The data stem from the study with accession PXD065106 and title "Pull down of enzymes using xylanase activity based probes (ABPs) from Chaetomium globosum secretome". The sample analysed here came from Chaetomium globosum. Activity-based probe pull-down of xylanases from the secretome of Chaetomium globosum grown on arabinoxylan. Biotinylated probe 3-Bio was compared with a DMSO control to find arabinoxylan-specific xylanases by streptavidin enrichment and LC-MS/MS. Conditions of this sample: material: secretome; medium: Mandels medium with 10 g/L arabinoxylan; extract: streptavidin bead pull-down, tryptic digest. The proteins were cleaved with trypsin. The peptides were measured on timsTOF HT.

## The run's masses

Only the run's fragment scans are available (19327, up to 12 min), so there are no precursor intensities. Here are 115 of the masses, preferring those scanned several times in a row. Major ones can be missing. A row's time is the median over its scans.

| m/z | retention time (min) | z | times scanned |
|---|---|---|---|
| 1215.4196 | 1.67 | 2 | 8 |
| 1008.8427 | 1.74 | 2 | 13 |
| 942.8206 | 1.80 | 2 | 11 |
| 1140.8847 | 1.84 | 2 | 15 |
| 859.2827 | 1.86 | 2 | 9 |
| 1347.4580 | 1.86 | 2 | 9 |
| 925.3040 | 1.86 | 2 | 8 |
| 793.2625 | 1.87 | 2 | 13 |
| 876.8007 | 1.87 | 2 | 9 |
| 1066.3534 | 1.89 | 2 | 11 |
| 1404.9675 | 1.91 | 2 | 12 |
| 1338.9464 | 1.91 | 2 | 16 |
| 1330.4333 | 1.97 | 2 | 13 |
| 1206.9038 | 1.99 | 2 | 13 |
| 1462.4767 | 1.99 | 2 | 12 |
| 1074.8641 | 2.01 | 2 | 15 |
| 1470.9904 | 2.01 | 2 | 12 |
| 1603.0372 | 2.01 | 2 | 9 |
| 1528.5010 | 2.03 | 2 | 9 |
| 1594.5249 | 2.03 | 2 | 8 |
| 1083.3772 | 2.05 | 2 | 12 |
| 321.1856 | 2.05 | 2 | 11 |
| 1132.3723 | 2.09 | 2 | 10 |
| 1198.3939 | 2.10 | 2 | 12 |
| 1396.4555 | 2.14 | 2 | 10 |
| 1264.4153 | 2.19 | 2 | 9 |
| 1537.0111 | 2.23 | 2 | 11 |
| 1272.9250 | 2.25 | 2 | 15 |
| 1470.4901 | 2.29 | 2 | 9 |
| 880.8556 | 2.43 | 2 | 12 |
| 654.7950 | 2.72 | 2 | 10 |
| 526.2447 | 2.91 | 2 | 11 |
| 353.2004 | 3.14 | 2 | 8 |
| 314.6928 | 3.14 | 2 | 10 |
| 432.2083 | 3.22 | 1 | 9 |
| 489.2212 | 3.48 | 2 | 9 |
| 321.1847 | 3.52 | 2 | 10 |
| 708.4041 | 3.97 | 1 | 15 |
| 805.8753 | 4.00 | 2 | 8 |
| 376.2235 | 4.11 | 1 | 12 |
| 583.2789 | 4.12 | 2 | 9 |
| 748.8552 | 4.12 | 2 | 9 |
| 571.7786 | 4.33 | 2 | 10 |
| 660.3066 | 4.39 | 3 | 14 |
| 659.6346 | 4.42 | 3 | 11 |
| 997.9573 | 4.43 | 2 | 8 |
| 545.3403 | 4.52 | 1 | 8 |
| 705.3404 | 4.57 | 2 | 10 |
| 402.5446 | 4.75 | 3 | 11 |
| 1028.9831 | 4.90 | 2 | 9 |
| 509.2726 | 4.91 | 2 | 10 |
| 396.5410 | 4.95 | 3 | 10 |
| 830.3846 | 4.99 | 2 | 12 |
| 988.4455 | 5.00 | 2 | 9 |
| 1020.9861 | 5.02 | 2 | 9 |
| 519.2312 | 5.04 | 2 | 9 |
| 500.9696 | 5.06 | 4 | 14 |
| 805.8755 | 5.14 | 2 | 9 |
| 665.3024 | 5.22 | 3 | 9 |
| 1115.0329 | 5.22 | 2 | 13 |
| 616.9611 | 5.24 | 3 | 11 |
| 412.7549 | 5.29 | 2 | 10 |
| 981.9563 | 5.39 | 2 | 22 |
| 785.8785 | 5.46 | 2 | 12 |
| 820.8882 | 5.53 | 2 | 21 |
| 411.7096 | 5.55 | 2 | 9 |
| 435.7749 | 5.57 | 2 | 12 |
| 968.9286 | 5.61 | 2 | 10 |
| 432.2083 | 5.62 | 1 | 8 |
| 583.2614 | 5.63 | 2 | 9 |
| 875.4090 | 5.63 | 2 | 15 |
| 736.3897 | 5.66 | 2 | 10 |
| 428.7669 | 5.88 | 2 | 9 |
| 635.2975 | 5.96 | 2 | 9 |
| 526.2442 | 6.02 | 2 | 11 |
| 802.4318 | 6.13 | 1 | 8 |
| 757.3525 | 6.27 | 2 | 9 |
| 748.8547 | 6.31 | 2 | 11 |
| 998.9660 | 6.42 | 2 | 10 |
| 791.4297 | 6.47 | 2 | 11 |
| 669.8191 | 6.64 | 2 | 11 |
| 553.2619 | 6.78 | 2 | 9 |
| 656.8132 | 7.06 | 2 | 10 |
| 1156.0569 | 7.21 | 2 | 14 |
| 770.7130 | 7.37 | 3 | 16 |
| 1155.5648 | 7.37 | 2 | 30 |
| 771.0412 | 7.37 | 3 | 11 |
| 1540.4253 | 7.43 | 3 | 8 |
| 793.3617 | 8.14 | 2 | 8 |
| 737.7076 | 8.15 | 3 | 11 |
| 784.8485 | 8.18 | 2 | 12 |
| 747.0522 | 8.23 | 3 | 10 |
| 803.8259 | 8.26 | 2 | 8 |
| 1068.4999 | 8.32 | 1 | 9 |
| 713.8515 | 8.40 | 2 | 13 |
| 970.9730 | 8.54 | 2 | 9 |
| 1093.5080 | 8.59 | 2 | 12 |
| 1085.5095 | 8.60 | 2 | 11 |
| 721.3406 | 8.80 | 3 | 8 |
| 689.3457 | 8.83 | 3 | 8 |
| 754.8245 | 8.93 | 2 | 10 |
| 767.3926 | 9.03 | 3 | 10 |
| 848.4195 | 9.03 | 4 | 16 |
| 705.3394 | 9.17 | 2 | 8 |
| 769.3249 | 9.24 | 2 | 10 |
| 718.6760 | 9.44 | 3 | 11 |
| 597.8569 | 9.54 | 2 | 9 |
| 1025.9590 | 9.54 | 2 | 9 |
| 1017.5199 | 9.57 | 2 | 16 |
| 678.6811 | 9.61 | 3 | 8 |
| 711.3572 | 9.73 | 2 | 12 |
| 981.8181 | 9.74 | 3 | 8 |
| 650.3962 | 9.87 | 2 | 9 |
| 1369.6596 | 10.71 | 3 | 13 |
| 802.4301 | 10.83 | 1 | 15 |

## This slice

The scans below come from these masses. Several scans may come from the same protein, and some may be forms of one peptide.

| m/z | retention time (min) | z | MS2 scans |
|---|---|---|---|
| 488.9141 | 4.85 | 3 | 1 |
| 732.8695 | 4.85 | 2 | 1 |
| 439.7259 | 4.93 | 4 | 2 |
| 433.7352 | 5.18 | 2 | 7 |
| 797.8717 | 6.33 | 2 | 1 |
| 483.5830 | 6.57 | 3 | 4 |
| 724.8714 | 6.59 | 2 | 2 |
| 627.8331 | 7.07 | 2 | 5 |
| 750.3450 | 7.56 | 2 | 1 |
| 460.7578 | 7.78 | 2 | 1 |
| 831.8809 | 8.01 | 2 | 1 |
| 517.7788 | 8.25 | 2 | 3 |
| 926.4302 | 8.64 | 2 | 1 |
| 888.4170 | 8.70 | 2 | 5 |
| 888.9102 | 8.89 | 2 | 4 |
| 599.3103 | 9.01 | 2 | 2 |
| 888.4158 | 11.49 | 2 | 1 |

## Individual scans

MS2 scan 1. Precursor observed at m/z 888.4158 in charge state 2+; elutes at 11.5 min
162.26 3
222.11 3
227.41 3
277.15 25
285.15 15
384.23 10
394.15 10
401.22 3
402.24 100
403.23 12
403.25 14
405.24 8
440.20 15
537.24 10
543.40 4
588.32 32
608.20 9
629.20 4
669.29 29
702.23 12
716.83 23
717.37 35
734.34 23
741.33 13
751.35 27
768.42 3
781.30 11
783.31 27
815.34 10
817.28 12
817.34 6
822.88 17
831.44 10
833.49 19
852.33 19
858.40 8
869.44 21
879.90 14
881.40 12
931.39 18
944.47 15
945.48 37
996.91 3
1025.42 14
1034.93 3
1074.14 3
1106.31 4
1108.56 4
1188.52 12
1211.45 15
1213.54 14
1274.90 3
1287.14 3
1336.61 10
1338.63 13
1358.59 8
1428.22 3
Top candidate: LYYNDYNLEWPSAK
Posterior probability: 99%
Protein: Beta-xylanase (CHGG_03680, Q2H7X4)
Assigned peaks: 402.24 is y4 | 717.37 is y6 | 588.32 is y5 | 669.29 is b5 | 277.15 is b2 | 822.88 is y13-18^2 | 944.47 is y8 | 879.90 is p-17^2 | 741.33 is y12-18^2 | 1188.52 is b9 | 537.24 is b4-17 | 384.23 is y4-18 | 1336.61 is y11

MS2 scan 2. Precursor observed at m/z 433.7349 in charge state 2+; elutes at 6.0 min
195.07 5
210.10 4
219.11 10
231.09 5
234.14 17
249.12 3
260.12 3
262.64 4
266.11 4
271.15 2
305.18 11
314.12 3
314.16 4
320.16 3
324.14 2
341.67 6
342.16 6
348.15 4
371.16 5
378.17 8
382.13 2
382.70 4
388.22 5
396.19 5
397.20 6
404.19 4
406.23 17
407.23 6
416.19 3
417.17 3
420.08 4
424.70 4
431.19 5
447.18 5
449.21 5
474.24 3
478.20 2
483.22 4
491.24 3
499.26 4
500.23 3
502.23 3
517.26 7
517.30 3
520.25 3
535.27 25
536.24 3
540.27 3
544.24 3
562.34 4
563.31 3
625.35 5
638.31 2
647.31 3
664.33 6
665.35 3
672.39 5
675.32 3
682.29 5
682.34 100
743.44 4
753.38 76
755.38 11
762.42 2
Top candidate: LAFETASK
Posterior probability: 99%
Protein: Beta-xylanase (CHGG_03680, Q2H7X4)
Assigned peaks: 682.34 is y6 | 753.38 is y7 | 535.27 is y5 | 234.14 is y2 | 406.23 is y4 | 305.18 is y3 | 219.11 is int AF | 517.26 is y5-18 | 341.67 is y6^2 | 664.33 is y6-18 | 388.22 is y4-18 | 348.15 is int AFE | 260.12 is int TAS

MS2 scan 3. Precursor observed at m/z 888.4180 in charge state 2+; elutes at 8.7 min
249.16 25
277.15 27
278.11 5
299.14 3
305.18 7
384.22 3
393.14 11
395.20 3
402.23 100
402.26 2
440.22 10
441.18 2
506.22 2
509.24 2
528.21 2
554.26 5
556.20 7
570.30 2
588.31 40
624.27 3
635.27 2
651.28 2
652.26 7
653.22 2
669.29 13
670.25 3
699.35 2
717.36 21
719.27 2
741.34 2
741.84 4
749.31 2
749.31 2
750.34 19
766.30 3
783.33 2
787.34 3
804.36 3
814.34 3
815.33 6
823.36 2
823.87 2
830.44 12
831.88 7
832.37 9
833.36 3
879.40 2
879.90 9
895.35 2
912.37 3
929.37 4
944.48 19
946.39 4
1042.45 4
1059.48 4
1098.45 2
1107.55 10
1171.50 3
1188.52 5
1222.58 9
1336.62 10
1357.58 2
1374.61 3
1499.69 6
The same precursor as scan 1, but 3 min earlier. Recurring here: scan 1's b2, b5, b9, y4, y5, y6, y8 and y11.
Top candidate: LYYNDYNLEWPSAK
Posterior probability: 99%
Protein: Beta-xylanase (CHGG_03680, Q2H7X4)
Assigned peaks: 402.23 is y4 | 588.31 is y5 | 277.15 is b2 | 249.16 is a2 | 717.36 is y6 | 944.48 is y8 | 750.34 is y12^2 | 669.29 is b5 | 830.44 is y7 | 393.14 is int YND | 1107.55 is y9 | 440.22 is b3 | 1336.62 is y11 | 879.90 is p-17^2 | 832.37 is y13^2 iso1 | 1222.58 is y10 | 831.88 is y13^2 | 305.18 is y3 | 556.20 is int YYND | 652.26 is b5-17 | 815.33 is b6-17 | 1499.69 is y12 | 554.26 is b4 | 1188.52 is b9 | 278.11 is int YN | 946.39 is b7 | 1059.48 is b8 | 741.84 is y12-17^2 | 1042.45 is b8-17 | 929.37 is b7-17 | 1374.61 is b10 | 384.22 is y4-18 | 1171.50 is b9-17 | 814.34 is b6-18 | 570.30 is y5-18 | 879.40 is p-18^2 | 823.87 is y13-17^2 iso1 | 506.22 is int DYNL | 651.28 is b5-18 | 441.18 is int YYN | 1357.58 is b10-17 | 699.35 is y6-18 | 823.36 is y13-17^2 | 741.34 is y12-18^2

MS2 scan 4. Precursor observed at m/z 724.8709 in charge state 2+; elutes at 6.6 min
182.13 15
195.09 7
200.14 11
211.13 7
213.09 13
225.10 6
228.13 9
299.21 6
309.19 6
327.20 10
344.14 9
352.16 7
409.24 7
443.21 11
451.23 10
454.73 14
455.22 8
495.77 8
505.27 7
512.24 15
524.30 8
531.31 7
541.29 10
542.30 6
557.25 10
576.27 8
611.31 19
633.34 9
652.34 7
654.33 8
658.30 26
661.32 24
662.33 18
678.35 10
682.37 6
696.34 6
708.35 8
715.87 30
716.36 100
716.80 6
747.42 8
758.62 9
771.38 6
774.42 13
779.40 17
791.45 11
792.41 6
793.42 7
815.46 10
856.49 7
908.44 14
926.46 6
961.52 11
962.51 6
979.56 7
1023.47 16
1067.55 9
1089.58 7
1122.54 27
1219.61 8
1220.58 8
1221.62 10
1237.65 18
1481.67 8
Top candidate: QVVVDHITNVMGH
Posterior probability: 99%
Protein: Beta-xylanase (CHGG_03680, Q2H7X4)
Assigned peaks: 716.36 is p-17^2 | 715.87 is p-18^2 | 1122.54 is y10 | 658.30 is y6 | 661.32 is b6-17 | 611.31 is y11^2 | 1023.47 is y9 | 512.24 is y9^2 | 908.44 is y8 | 454.73 is y8^2 | 774.42 is b7-17 | 213.09 is y2 | 443.21 is y4 | 200.14 is a2 | 791.45 is b7 | 327.20 is b3 | 541.29 is b5 | 1221.62 is y11 | 678.35 is b6 | 451.23 is int VVDH | 557.25 is y5 | 344.14 is y3 | 228.13 is b2 | 1219.61 is b11-17 | 409.24 is b4-17 | 195.09 is y2-18 | 771.38 is y7 | 299.21 is a3 | 309.19 is b3-18

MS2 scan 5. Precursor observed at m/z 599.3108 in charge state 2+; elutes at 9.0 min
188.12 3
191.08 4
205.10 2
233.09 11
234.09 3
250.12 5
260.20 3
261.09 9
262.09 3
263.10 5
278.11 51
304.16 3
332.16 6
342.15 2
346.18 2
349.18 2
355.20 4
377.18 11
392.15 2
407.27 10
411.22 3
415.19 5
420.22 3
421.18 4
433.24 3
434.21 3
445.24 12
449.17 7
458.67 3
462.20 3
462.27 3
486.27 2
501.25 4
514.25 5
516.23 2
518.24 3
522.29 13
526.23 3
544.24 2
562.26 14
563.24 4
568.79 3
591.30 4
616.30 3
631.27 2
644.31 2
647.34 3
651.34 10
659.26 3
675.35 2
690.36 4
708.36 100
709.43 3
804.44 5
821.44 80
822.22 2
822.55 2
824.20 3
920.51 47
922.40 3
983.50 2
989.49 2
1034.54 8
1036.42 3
Top candidate: YNVLGEDFLK
Posterior probability: 99%
Protein: Beta-xylanase (CHGG_03680, Q2H7X4)
Assigned peaks: 708.36 is y6 | 821.44 is y7 | 278.11 is b2 | 920.51 is y8 | 522.29 is y4 | 377.18 is b3 | 651.34 is y5 | 407.27 is y3 | 261.09 is b2-17 | 1034.54 is y9 | 449.17 is int GEDF | 250.12 is a2 | 263.10 is int DF | 690.36 is y6-18 | 260.20 is y2 | 411.22 is y7^2 | 349.18 is a3 | 392.15 is int EDF

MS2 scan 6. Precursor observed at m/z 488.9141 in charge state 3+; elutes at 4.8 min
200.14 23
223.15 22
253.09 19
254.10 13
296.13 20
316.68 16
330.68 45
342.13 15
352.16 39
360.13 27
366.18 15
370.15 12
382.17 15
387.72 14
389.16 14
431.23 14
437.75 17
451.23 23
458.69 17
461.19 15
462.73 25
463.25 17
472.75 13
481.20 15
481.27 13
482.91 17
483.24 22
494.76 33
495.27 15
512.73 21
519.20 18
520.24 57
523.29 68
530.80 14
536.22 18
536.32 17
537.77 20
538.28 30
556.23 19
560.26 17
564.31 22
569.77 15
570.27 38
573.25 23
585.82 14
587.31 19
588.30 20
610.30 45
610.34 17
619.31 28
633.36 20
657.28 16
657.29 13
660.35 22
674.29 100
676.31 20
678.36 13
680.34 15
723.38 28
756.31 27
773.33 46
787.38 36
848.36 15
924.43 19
Against scan 4, the neutral mass is about 15.99 Da heavier. Shared peaks include scan 4's b6. Shifted by that mass, divided by the ion's charge: that scan's y3 to 360.13, y5 to 573.25, y6 to 674.29, y7 to 787.38, y8^2 to 462.73.
Top candidate: QVVVDHITNVM[+15.9949]GH
Posterior probability: 95%
Protein: Beta-xylanase (CHGG_03680, Q2H7X4)
Assigned peaks: 674.29 is y6 | 523.29 is b5-18 | 520.24 is y9^2 | 610.30 is y11-18^2 | 330.68 is b6-18^2 | 352.16 is int VDH | 787.38 is y7 | 494.76 is b9-18^2 | 723.38 is y7-64 | 619.31 is y11^2 | 360.13 is y3 | 462.73 is y8^2 | 573.25 is y5 | 451.23 is int VVDH | 200.14 is a2 | 483.24 is p-17^3 | 660.35 is b6-18 | 296.13 is y3-64 | 537.77 is y10-64^2 | 556.23 is y5-17 | 253.09 is int DH | 587.31 is y11-64^2 | 437.75 is b8-18^2 | 482.91 is p-18^3 | 342.13 is y3-18 | 569.77 is y10^2 | 366.18 is int DHI | 678.36 is b6

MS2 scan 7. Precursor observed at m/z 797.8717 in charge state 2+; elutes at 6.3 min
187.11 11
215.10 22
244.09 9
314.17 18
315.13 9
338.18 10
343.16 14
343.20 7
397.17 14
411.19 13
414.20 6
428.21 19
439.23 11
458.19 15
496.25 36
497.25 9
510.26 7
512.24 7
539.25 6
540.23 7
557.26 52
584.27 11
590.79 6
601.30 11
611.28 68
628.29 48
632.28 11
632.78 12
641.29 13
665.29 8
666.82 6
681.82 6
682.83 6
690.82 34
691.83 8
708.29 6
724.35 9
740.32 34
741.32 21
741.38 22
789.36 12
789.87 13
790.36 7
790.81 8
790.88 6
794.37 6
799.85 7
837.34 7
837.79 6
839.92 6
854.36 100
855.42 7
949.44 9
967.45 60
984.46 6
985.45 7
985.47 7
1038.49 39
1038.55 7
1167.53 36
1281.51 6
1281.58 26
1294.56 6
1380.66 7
Top candidate: DVVNEALNEDGTYR
Posterior probability: 99%
Protein: Beta-xylanase (CHGG_03680, Q2H7X4)
Assigned peaks: 854.36 is y7 | 611.28 is y5 | 967.45 is y8 | 557.26 is b5 | 628.29 is b6 | 1038.49 is y9 | 496.25 is y4 | 1167.53 is y10 | 740.32 is y6 | 690.82 is y12^2 | 1281.58 is y11 | 215.10 is b2 | 741.38 is b7 | 428.21 is b4 | 314.17 is b3 | 343.16 is int VNE | 789.87 is p-17^2 iso1 | 411.19 is b4-17 | 641.29 is y11^2 | 789.36 is p-17^2 | 632.78 is y11-17^2 | 187.11 is a2 | 439.23 is y3 | 584.27 is y10^2 | 632.28 is y11-18^2 | 338.18 is y2 | 315.13 is int NEA | 244.09 is int NE | 724.35 is b7-17 | 949.44 is y8-18 | 540.23 is b5-17 | 837.34 is y7-17 | 985.47 is b9 iso1 | 855.42 is b8 | 414.20 is int VNEA | 681.82 is y12-18^2 | 984.46 is b9 | 539.25 is b5-18

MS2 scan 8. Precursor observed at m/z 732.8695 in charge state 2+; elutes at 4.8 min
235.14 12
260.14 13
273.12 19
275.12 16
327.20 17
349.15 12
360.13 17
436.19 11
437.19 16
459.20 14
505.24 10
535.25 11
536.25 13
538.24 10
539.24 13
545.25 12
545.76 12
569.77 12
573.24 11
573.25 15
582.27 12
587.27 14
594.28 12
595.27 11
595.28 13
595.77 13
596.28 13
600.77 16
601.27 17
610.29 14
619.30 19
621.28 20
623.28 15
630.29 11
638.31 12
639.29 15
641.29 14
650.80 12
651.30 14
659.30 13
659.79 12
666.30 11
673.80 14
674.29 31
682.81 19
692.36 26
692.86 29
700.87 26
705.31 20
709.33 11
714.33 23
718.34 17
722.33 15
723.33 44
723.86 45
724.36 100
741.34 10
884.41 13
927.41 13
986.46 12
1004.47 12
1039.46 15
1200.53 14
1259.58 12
The same neutral mass as scan 6, in a different charge state and at about the same time. Shared peaks include that scan's y3, y5, y6, y10^2 and y11^2.
Top candidate: QVVVDHITNVM[+15.9949]GH
Posterior probability: 98%
Protein: Beta-xylanase (CHGG_03680, Q2H7X4)
Assigned peaks: 724.36 is p-17^2 | 723.86 is p-18^2 | 674.29 is y6 | 700.87 is p-64^2 | 619.30 is y11^2 | 327.20 is b3 | 360.13 is y3 | 573.25 is y5 | 1039.46 is y9 | 610.29 is y11-18^2 | 459.20 is y4 | 569.77 is y10^2

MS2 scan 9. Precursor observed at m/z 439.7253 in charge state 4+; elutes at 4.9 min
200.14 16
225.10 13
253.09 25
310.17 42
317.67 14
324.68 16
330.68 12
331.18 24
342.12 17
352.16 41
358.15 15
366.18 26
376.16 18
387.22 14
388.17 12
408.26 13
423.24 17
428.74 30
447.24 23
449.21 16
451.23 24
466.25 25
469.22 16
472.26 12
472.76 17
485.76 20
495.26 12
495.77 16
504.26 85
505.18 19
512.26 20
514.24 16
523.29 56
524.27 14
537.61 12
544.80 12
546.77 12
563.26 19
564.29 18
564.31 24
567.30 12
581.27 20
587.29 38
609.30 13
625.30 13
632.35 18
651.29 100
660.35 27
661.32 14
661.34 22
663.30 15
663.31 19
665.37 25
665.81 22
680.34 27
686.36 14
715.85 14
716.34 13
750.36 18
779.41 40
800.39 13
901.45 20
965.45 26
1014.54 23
Compared with scan 8, this peptide measures about 291.15 Da heavier. Moved by the same mass: that scan's y3 to 651.29 (y5 here), y4 to 750.36 (y6 here), y6 to 965.45 (y8 here).
Top candidate: QVVVDHITNVM[+15.9949]GHYK
Posterior probability: 99%
Protein: Beta-xylanase (CHGG_03680, Q2H7X4)
Assigned peaks: 651.29 is y5 | 504.26 is y4 | 523.29 is b5-18 | 310.17 is y2 | 352.16 is int VDH | 587.29 is y5-64 | 660.35 is b6-18 | 965.45 is y8 | 366.18 is int DHI | 447.24 is y3 | 1014.54 is y9-64 | 661.34 is b6-17 | 665.81 is y11^2 | 901.45 is y8-64 | 750.36 is y6 | 200.14 is a2 | 358.15 is int GHY | 387.22 is b7-18^2 | 686.36 is y6-64 | 524.27 is b5-17 | 408.26 is b4-18 | 495.26 is b9-17^2 | 330.68 is b6-18^2

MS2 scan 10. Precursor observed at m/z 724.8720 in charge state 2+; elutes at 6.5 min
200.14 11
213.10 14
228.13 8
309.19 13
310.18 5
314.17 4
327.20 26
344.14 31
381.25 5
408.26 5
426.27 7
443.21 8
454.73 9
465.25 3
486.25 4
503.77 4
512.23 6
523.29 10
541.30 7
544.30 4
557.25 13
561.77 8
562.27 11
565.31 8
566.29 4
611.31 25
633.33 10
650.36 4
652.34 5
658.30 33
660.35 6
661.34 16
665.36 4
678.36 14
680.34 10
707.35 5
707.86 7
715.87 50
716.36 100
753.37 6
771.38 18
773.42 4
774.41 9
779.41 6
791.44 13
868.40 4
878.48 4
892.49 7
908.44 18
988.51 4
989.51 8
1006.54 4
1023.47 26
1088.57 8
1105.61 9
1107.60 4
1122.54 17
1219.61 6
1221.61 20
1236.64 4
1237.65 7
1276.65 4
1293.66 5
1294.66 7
The same precursor as scan 4 and at about the same time. The peaks in common include scan 4's y7, y8, y8^2, y9, y9^2, y10, y11 and y11^2.
Top candidate: QVVVDHITNVMGH
Posterior probability: 99%
Protein: Beta-xylanase (CHGG_03680, Q2H7X4)
Assigned peaks: 716.36 is p-17^2 | 715.87 is p-18^2 | 658.30 is y6 | 344.14 is y3 | 1023.47 is y9 | 327.20 is b3 | 611.31 is y11^2 | 1221.61 is y11 | 908.44 is y8 | 771.38 is y7 | 1122.54 is y10 | 661.34 is b6-17 | 213.10 is y2 | 678.36 is b6 | 557.25 is y5 | 791.44 is b7 | 309.19 is b3-18 | 200.14 is a2 | 562.27 is y10^2 iso1 | 523.29 is b5-18 | 774.41 is b7-17 | 1105.61 is b10 | 454.73 is y8^2 | 989.51 is b9-17 | 228.13 is b2 | 561.77 is y10^2 | 1088.57 is b10-17 | 443.21 is y4 | 1294.66 is b12 iso1 | 426.27 is b4 | 541.30 is b5 | 892.49 is b8 | 753.37 is y7-18 | 660.35 is b6-18 | 1219.61 is b11-17 | 512.23 is y9^2 | 408.26 is b4-18 | 652.34 is y12-17^2 | 1293.66 is b12 | 310.18 is b3-17 | 503.77 is b9^2 | 1276.65 is b12-17 | 650.36 is a6 | 1006.54 is b9 | 1236.64 is b11 | 314.17 is int VVD | 544.30 is b10-18^2 | 773.42 is b7-18 | 988.51 is b9-18 | 465.25 is int VDHI

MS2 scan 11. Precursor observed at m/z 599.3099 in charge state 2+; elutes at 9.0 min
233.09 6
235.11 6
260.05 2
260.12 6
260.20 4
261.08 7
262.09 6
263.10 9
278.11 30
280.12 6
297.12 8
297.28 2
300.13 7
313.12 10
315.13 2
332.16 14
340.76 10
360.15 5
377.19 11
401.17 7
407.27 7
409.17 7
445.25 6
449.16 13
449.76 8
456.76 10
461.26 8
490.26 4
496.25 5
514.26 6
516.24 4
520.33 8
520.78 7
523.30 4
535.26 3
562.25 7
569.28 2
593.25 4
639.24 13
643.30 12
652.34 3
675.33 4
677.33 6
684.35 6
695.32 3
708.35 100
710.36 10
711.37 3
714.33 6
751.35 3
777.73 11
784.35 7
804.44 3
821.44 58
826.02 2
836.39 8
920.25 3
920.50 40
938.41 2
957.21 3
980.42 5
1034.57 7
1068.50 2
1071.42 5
Same precursor as scan 5 and at about the same time. Recurring here: scan 5's b2, b3, y2, y3, y6, y7 and y8.
Top candidate: YNVLGEDFLK
Posterior probability: 99%
Protein: Beta-xylanase (CHGG_03680, Q2H7X4)
Assigned peaks: 708.35 is y6 | 821.44 is y7 | 920.50 is y8 | 278.11 is b2 | 377.19 is b3 | 263.10 is int DF | 407.27 is y3 | 360.15 is b3-17 | 490.26 is b4 | 260.20 is y2 | 938.41 is b8

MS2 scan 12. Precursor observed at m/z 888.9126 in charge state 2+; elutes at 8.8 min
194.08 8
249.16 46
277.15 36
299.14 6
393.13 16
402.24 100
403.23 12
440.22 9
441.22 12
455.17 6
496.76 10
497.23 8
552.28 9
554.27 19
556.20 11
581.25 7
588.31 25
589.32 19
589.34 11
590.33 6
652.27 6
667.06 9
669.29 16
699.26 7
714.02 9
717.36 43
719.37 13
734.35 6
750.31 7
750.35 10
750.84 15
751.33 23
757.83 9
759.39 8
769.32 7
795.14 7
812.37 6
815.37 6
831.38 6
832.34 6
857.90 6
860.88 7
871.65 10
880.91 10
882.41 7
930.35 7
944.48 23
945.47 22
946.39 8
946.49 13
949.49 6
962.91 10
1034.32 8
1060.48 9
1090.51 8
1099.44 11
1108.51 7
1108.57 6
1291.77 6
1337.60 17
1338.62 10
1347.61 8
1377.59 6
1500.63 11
Compared with scan 3, the neutral mass is about 0.99 Da heavier. Shared peaks include that scan's b2, b3, b4, b5, y4, y5 and y6. Shifted by that mass, divided by the ion's charge: scan 3's b8 to 1060.48, y8 to 945.47, y11 to 1337.60, y12^2 to 750.84.
Top candidate: LYYNDYN[+0.9840]LEWPSAK
Posterior probability: 85%
Protein: Beta-xylanase (CHGG_03680, Q2H7X4)
Assigned peaks: 402.24 is y4 | 249.16 is a2 | 717.36 is y6 | 277.15 is b2 | 588.31 is y5 | 945.47 is y8 | 554.27 is b4 | 1337.60 is y11 | 669.29 is b5 | 750.84 is y12^2 | 556.20 is int YYND | 440.22 is b3 | 1060.48 is b8 | 1090.51 is y9-18 | 1108.51 is y9 | 930.35 is b7-17 | 652.27 is b5-17 | 832.34 is b6

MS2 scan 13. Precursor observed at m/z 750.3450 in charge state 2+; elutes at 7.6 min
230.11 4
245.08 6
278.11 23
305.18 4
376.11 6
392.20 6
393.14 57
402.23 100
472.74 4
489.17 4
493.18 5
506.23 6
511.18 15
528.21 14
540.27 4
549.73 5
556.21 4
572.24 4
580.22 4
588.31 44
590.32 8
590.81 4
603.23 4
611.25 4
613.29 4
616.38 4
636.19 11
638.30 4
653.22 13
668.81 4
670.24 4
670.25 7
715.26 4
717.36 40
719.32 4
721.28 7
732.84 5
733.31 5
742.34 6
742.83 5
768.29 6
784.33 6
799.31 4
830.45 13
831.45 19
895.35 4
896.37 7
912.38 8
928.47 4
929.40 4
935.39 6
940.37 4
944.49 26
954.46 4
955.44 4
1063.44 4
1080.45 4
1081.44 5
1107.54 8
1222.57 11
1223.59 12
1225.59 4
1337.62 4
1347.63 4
Against scan 1, this peptide measures about 276.14 Da lighter. The peaks in common include that scan's y4, y5, y6 and y8. Shifted by that mass: that scan's b5 to 393.14 (b3 here), b9 to 912.38 (b7 here).
Top candidate: YNDYNLEWPSAK
Posterior probability: 99%
Protein: Beta-xylanase (CHGG_03680, Q2H7X4)
Assigned peaks: 402.23 is y4 | 393.14 is b3 | 588.31 is y5 | 717.36 is y6 | 944.49 is y8 | 278.11 is b2 | 528.21 is a4 | 830.45 is y7 | 653.22 is b5-17 | 1223.59 is y10 iso1 | 1222.57 is y10 | 912.38 is b7 | 1107.54 is y9 | 670.25 is b5 | 506.23 is int DYNL | 376.11 is b3-17 | 1081.44 is b8-17 | 472.74 is y8^2 | 895.35 is b7-17 | 1080.45 is b8-18 | 305.18 is y3 | 556.21 is b4 | 668.81 is y11^2

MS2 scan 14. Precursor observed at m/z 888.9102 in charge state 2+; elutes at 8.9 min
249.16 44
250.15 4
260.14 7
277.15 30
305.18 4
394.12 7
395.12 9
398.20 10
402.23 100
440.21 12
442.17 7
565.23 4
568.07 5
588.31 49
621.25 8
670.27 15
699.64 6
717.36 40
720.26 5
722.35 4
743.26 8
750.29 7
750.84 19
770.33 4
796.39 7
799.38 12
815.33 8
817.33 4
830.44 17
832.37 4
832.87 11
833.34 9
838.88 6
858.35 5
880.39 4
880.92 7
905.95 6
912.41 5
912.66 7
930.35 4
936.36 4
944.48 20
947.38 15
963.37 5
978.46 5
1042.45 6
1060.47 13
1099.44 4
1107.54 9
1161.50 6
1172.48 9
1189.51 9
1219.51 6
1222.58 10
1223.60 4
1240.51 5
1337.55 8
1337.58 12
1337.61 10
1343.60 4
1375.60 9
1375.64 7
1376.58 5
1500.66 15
The same precursor as scan 12 and at about the same time. A modification may sit on another residue here, which would move the fragments between the two sites. The peaks in common include scan 12's b2, b3, b8, y4, y5, y6, y11 and y12^2.
Top candidate: LYYN[+0.9840]DYNLEWPSAK
Posterior probability: 99%
Protein: Beta-xylanase (CHGG_03680, Q2H7X4)
Assigned peaks: 402.23 is y4 | 588.31 is y5 | 249.16 is a2 | 717.36 is y6 | 277.15 is b2 | 944.48 is y8 | 750.84 is y12^2 | 830.44 is y7 | 670.27 is b5 | 947.38 is b7 | 1500.66 is y12 | 1060.47 is b8 | 440.21 is b3 | 1337.61 is y11 | 1222.58 is y10 | 1189.51 is b9 | 1375.60 is b10 | 1172.48 is b9-17 | 833.34 is b6 | 1107.54 is y9 | 815.33 is b6-18 | 394.12 is int YN[+0.9840]D | 1042.45 is b8-18 | 1161.50 is a9 | 880.39 is p-17^2 | 305.18 is y3 | 832.37 is y13^2 | 930.35 is b7-17

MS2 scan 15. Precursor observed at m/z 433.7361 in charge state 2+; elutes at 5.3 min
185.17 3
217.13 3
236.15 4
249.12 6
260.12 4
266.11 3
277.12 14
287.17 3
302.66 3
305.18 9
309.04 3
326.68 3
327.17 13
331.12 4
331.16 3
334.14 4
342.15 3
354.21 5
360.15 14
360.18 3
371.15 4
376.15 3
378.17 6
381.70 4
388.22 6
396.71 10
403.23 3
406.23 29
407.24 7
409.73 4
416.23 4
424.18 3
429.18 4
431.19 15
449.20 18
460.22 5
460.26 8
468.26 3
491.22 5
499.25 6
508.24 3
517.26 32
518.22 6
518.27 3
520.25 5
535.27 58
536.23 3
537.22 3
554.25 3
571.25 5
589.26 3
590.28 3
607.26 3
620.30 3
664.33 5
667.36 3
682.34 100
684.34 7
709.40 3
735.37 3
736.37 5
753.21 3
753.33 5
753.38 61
Same precursor as scan 2. The peaks in common include scan 2's y3, y4, y5, y6 and y7.
Top candidate: LAFETASK
Posterior probability: 99%
Protein: Beta-xylanase (CHGG_03680, Q2H7X4)
Assigned peaks: 682.34 is y6 | 753.38 is y7 | 535.27 is y5 | 517.26 is y5-18 | 406.23 is y4 | 449.20 is int AFET | 360.15 is int FET-18 | 277.12 is int FE | 305.18 is y3 | 249.12 is int FE-28 | 378.17 is int FET | 388.22 is y4-18 | 664.33 is y6-18 | 735.37 is y7-18 | 287.17 is y3-18

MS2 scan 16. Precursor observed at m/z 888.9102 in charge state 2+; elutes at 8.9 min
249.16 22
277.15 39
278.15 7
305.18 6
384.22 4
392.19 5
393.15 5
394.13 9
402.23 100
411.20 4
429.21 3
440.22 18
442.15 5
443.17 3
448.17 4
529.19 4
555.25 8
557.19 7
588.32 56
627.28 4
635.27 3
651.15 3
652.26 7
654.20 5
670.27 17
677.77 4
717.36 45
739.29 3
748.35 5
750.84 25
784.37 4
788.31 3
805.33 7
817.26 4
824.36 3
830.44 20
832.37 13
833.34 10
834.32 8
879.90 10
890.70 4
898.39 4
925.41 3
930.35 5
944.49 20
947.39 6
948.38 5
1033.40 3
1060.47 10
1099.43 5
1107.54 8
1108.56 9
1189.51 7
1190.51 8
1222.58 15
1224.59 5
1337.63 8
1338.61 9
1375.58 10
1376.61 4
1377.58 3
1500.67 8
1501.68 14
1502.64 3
The same precursor as scan 14 and at about the same time. Shared peaks include scan 14's y6, y7, y8, y9, y10, y12, y12^2 and y13^2.
Top candidate: LYYN[+0.9840]DYNLEWPSAK
Posterior probability: 99%
Protein: Beta-xylanase (CHGG_03680, Q2H7X4)
Assigned peaks: 402.23 is y4 | 588.32 is y5 | 717.36 is y6 | 277.15 is b2 | 750.84 is y12^2 | 249.16 is a2 | 944.49 is y8 | 830.44 is y7 | 440.22 is b3 | 670.27 is b5 | 1222.58 is y10 | 832.37 is y13^2 | 879.90 is p-18^2 | 833.34 is b6 | 1060.47 is b8 | 1375.58 is b10 | 394.13 is int YN[+0.9840]D | 555.25 is b4 | 1107.54 is y9 | 1500.67 is y12 | 1190.51 is b9 iso1 | 652.26 is b5-18 | 1189.51 is b9 | 557.19 is int YYN[+0.9840]D | 947.39 is b7 | 305.18 is y3 | 930.35 is b7-17 | 411.20 is int LEW-18 | 384.22 is y4-18 | 429.21 is int LEW

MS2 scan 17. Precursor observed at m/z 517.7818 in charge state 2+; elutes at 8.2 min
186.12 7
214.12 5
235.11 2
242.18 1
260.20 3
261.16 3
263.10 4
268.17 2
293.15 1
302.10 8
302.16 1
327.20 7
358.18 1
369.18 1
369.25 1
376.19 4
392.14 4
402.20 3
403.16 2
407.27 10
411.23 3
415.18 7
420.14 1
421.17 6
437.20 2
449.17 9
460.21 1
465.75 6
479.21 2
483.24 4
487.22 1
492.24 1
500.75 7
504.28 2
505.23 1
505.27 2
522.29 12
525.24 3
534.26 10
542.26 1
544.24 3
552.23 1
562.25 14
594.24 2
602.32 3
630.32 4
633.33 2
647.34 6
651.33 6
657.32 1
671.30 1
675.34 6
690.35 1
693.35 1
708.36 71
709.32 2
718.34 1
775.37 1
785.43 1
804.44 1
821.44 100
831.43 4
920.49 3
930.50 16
Relative to scan 11, this peptide measures about 163.06 Da lighter. Shared peaks include that scan's y2, y3, y6 and y7. Shifted by that mass: that scan's b4 to 327.20 (b3 here), b8 to 775.37 (b7 here).
Top candidate: NVLGEDFLK
Posterior probability: 99%
Protein: Beta-xylanase (CHGG_03680, Q2H7X4)
Assigned peaks: 821.44 is y7 | 708.36 is y6 | 522.29 is y4 | 407.27 is y3 | 449.17 is int GEDF | 302.10 is int GED | 327.20 is b3 | 186.12 is a2 | 415.18 is int LGED | 651.33 is y5 | 214.12 is b2 | 263.10 is int DF | 376.19 is int DFL | 392.14 is int EDF | 260.20 is y2 | 411.23 is y7^2 | 261.16 is int FL | 235.11 is int DF-28 | 504.28 is y4-18 | 505.27 is y4-17 | 633.33 is y5-18 | 690.35 is y6-18 | 775.37 is b7 | 505.23 is int EDFL | 242.18 is y2-18

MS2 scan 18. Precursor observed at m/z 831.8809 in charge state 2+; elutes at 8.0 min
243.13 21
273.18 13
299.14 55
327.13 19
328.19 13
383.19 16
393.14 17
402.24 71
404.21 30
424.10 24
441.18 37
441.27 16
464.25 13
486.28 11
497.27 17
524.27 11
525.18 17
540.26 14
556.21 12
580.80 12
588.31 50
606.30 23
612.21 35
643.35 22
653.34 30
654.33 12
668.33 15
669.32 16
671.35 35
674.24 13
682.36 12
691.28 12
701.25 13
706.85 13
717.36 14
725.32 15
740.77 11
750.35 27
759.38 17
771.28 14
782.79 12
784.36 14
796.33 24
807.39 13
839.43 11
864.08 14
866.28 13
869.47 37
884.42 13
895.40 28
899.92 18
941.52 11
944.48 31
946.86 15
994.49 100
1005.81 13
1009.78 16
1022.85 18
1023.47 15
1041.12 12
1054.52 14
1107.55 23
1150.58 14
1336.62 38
Relative to scan 1, this peptide measures about 113.07 Da lighter. The peaks in common include scan 1's y4, y5, y6, y8 and y11.
Top candidate: YYNDYNLEWPSAK
Posterior probability: 99%
Protein: Beta-xylanase (CHGG_03680, Q2H7X4)
Assigned peaks: 402.24 is y4 | 299.14 is a2 | 588.31 is y5 | 1336.62 is y11 | 441.18 is b3 | 944.48 is y8 | 750.35 is y12^2 | 1107.55 is y9 | 327.13 is b2 | 393.14 is int YND | 717.36 is y6 | 701.25 is b5-18 | 556.21 is b4

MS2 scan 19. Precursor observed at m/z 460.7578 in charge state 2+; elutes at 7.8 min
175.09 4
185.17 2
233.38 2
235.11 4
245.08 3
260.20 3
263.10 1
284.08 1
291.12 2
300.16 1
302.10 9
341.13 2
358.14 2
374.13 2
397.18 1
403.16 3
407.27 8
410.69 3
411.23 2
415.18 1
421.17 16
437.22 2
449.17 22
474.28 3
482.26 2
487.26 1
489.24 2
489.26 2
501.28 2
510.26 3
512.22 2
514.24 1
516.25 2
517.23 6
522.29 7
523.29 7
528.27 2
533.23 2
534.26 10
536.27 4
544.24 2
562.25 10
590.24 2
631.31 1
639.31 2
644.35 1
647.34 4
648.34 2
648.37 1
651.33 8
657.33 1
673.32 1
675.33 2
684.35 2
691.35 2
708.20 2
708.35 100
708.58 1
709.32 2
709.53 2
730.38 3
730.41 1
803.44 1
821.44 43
Relative to scan 17, this peptide measures about 114.05 Da lighter. Recurring here: that scan's y2, y3, y4, y5, y6, y7 and y7^2.
Top candidate: VLGEDFLK
Posterior probability: 99%
Protein: Beta-xylanase (CHGG_03680, Q2H7X4)
Assigned peaks: 708.35 is y6 | 821.44 is y7 | 449.17 is int GEDF | 302.10 is int GED | 407.27 is y3 | 651.33 is y5 | 522.29 is y4 | 235.11 is int DF-28 | 260.20 is y2 | 245.08 is int ED | 185.17 is a2 | 411.23 is y7^2 | 415.18 is int LGED | 263.10 is int DF | 803.44 is y7-18

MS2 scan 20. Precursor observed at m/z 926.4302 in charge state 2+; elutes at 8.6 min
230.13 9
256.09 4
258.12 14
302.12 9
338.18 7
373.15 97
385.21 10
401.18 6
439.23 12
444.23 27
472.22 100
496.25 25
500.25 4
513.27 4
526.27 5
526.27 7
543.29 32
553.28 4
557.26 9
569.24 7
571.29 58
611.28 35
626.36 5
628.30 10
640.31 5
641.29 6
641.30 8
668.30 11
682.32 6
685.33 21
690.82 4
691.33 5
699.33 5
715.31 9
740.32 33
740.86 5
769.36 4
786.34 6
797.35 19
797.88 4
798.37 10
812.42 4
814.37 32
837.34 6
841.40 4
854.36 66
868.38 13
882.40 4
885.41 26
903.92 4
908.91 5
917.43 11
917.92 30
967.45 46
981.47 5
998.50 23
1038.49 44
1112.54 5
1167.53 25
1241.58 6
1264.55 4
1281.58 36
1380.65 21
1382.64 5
Compared with scan 7, the neutral mass is about 257.12 Da heavier. Shared peaks include that scan's y6, y7, y8, y9, y10, y11, y11^2 and y12^2. Moved by the same mass: that scan's b2 to 472.22 (b4 here), b3 to 571.29 (b5 here), b4 to 685.33 (b6 here), b5 to 814.37 (b7 here), b6 to 885.41 (b8 here).
Top candidate: AWDVVNEALNEDGTYR
Posterior probability: 99%
Protein: Beta-xylanase (CHGG_03680, Q2H7X4)
Assigned peaks: 472.22 is b4 | 373.15 is b3 | 854.36 is y7 | 571.29 is b5 | 967.45 is y8 | 1038.49 is y9 | 1281.58 is y11 | 611.28 is y5 | 740.32 is y6 | 543.29 is a5 | 814.37 is b7 | 917.92 is p-17^2 | 444.23 is a4 | 885.41 is b8 | 496.25 is y4 | 1167.53 is y10 | 998.50 is b9 | 685.33 is b6 | 1380.65 is y12 | 797.35 is b7-17 | 258.12 is b2 | 868.38 is b8-17 | 439.23 is y3 | 668.30 is b6-17 | 917.43 is p-18^2 | 230.13 is a2 | 302.12 is int WD | 338.18 is y2 | 682.32 is y12-17^2 | 1241.58 is b11 | 401.18 is int WDV | 641.29 is y11^2 | 837.34 is y7-17 | 981.47 is b9-17 | 691.33 is y12^2 iso1 | 1112.54 is b10 | 690.82 is y12^2 | 797.88 is y14^2 | 500.25 is int WDVV | 1264.55 is y11-17 | 553.28 is b5-18 | 882.40 is y15-17^2

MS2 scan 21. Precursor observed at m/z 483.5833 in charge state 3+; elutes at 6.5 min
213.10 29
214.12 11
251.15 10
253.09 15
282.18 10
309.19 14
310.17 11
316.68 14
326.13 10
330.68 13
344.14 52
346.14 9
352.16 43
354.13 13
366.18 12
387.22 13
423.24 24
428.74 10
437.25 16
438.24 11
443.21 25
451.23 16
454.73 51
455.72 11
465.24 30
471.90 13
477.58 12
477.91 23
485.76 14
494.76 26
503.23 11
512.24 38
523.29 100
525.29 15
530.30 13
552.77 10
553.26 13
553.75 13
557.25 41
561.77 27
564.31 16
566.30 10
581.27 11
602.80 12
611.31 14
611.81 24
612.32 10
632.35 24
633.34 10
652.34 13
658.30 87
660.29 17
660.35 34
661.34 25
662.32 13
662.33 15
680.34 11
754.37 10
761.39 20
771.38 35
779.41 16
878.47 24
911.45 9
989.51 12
Same neutral mass as scan 4, in a different charge state and at about the same time. The peaks in common include scan 4's y3, y4, y5, y6, y7, y8^2, y9^2 and y11^2.
Top candidate: QVVVDHITNVMGH
Posterior probability: 99%
Protein: Beta-xylanase (CHGG_03680, Q2H7X4)
Assigned peaks: 523.29 is b5-18 | 658.30 is y6 | 344.14 is y3 | 454.73 is y8^2 | 352.16 is int VDH | 557.25 is y5 | 512.24 is y9^2 | 771.38 is y7 | 660.35 is b6-18 | 465.24 is int VDHI | 213.10 is y2 | 561.77 is y10^2 | 494.76 is b9-18^2 | 661.34 is b6-17 | 443.21 is y4 | 477.91 is p-17^3 | 451.23 is int VVDH | 253.09 is int DH | 309.19 is b3-18 | 611.31 is y11^2 | 387.22 is b7-18^2 | 330.68 is b6-18^2 | 553.26 is y10-17^2 | 477.58 is p-18^3 | 366.18 is int DHI | 989.51 is b9-17 | 602.80 is y11-17^2 | 503.23 is y9-18^2 | 310.17 is b3-17 | 214.12 is int NV | 251.15 is int HI | 326.13 is y3-18 | 552.77 is y10-18^2

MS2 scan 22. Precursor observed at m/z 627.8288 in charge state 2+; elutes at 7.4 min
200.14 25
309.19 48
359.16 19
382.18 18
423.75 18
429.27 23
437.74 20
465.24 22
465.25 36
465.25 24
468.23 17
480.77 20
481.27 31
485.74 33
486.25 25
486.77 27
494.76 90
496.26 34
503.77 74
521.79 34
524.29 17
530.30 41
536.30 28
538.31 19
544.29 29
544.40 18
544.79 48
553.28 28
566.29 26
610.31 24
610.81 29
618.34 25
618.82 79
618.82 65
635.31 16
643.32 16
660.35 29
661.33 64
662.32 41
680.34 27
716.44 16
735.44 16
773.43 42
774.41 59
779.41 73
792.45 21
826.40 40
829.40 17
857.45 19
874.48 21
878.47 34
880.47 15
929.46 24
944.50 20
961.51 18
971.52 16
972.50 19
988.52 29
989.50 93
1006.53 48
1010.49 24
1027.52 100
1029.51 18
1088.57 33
Relative to scan 10, this peptide measures about 194.09 Da lighter. Shared peaks include scan 10's b9 and b9^2. Shifted by that mass: scan 10's y9 to 829.40 (y7 here), y11 to 1027.52 (y9 here).
Top candidate: QVVVDHITNVM
Posterior probability: 60%
Protein: Beta-xylanase (CHGG_03680, Q2H7X4), if the peptide is right
Assigned peaks: 1027.52 is y9 | 989.50 is b9-17 | 494.76 is b9-18^2 | 503.77 is b9^2 | 618.82 is p-18^2 | 661.33 is b6-17 | 774.41 is b7-17 | 309.19 is b3-18 | 544.79 is b10-17^2 | 1006.53 is b9 | 773.43 is b7-18 | 465.25 is int VDHI | 1088.57 is b10-17 | 988.52 is b9-18 | 660.35 is b6-18 | 544.29 is b10-18^2 | 200.14 is a2 | 1010.49 is y9-17 | 874.48 is b8-18 | 437.74 is b8-18^2 | 829.40 is y7

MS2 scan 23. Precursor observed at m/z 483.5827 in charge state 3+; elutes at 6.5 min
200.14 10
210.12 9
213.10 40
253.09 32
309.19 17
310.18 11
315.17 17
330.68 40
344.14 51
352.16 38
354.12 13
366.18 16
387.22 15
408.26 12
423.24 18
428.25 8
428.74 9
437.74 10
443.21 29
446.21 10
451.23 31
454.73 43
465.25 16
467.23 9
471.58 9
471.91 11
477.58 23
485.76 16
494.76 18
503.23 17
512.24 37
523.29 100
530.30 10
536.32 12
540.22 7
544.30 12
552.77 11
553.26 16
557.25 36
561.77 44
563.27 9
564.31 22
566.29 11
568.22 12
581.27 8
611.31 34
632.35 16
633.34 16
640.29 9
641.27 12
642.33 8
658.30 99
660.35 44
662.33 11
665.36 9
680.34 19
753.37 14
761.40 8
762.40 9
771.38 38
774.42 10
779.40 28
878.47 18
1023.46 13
The same neutral mass as scan 4, in a different charge state and at about the same time. Recurring here: that scan's y4, y5, y6, y7, y8^2, y9, y9^2 and y11^2.
Top candidate: QVVVDHITNVMGH
Posterior probability: 99%
Protein: Beta-xylanase (CHGG_03680, Q2H7X4)
Assigned peaks: 523.29 is b5-18 | 658.30 is y6 | 344.14 is y3 | 660.35 is b6-18 | 561.77 is y10^2 | 454.73 is y8^2 | 213.10 is y2 | 330.68 is b6-18^2 | 771.38 is y7 | 352.16 is int VDH | 512.24 is y9^2 | 557.25 is y5 | 611.31 is y11^2 | 253.09 is int DH | 451.23 is int VVDH | 443.21 is y4 | 477.58 is p-18^3 | 494.76 is b9-18^2 | 503.23 is y9-18^2 | 309.19 is b3-18 | 315.17 is int TNV | 553.26 is y10-17^2 | 366.18 is int DHI | 465.25 is int VDHI | 387.22 is b7-18^2 | 753.37 is y7-18 | 1023.46 is y9 | 544.30 is b10-18^2 | 641.27 is y6-17 | 408.26 is b4-18 | 310.18 is b3-17 | 552.77 is y10-18^2 | 200.14 is a2 | 446.21 is y8-17^2 | 437.74 is b8-18^2 | 774.42 is b7-17 | 210.12 is b2-18 | 467.23 is int DHIT | 640.29 is y6-18 | 428.25 is int ITNV | 540.22 is y5-17

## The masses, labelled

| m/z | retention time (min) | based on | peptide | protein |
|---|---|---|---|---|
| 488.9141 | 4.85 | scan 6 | QVVVDHITNVM[+15.9949]GH | Beta-xylanase (Q2H7X4) |
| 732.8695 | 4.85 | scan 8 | QVVVDHITNVM[+15.9949]GH | Beta-xylanase (Q2H7X4) |
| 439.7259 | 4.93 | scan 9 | QVVVDHITNVM[+15.9949]GHYK | Beta-xylanase (Q2H7X4) |
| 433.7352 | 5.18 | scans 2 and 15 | LAFETASK | Beta-xylanase (Q2H7X4) |
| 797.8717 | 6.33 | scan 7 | DVVNEALNEDGTYR | Beta-xylanase (Q2H7X4) |
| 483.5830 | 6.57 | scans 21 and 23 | QVVVDHITNVMGH | Beta-xylanase (Q2H7X4) |
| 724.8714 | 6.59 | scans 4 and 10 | QVVVDHITNVMGH | Beta-xylanase (Q2H7X4) |
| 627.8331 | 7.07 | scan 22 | QVVVDHITNVM (uncertain) | Beta-xylanase (Q2H7X4), if the peptide is right |
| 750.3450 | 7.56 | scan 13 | YNDYNLEWPSAK | Beta-xylanase (Q2H7X4) |
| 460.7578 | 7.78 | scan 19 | VLGEDFLK | Beta-xylanase (Q2H7X4) |
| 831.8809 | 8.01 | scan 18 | YYNDYNLEWPSAK | Beta-xylanase (Q2H7X4) |
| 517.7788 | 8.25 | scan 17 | NVLGEDFLK | Beta-xylanase (Q2H7X4) |
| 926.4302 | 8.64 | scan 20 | AWDVVNEALNEDGTYR | Beta-xylanase (Q2H7X4) |
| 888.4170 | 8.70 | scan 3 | LYYNDYNLEWPSAK | Beta-xylanase (Q2H7X4) |
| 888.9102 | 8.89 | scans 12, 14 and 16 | LYYN[+0.9840]DYNLEWPSAK | Beta-xylanase (Q2H7X4) |
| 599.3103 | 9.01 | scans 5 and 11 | YNVLGEDFLK | Beta-xylanase (Q2H7X4) |
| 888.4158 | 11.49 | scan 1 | LYYNDYNLEWPSAK | Beta-xylanase (Q2H7X4) |

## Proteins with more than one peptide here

- Scans 1, 2, 3, 4, 5, 6, 7, 8, 9, 10, 11, 12, 13, 14, 15, 16, 17, 18, 19, 20, 21 and 23: 11 peptides of Beta-xylanase (CHGG_03680, Q2H7X4). These scans cover residues 89-103, 108-123, 128-145 and 152-165 of its 315 residues. Scan 22 may belong here too.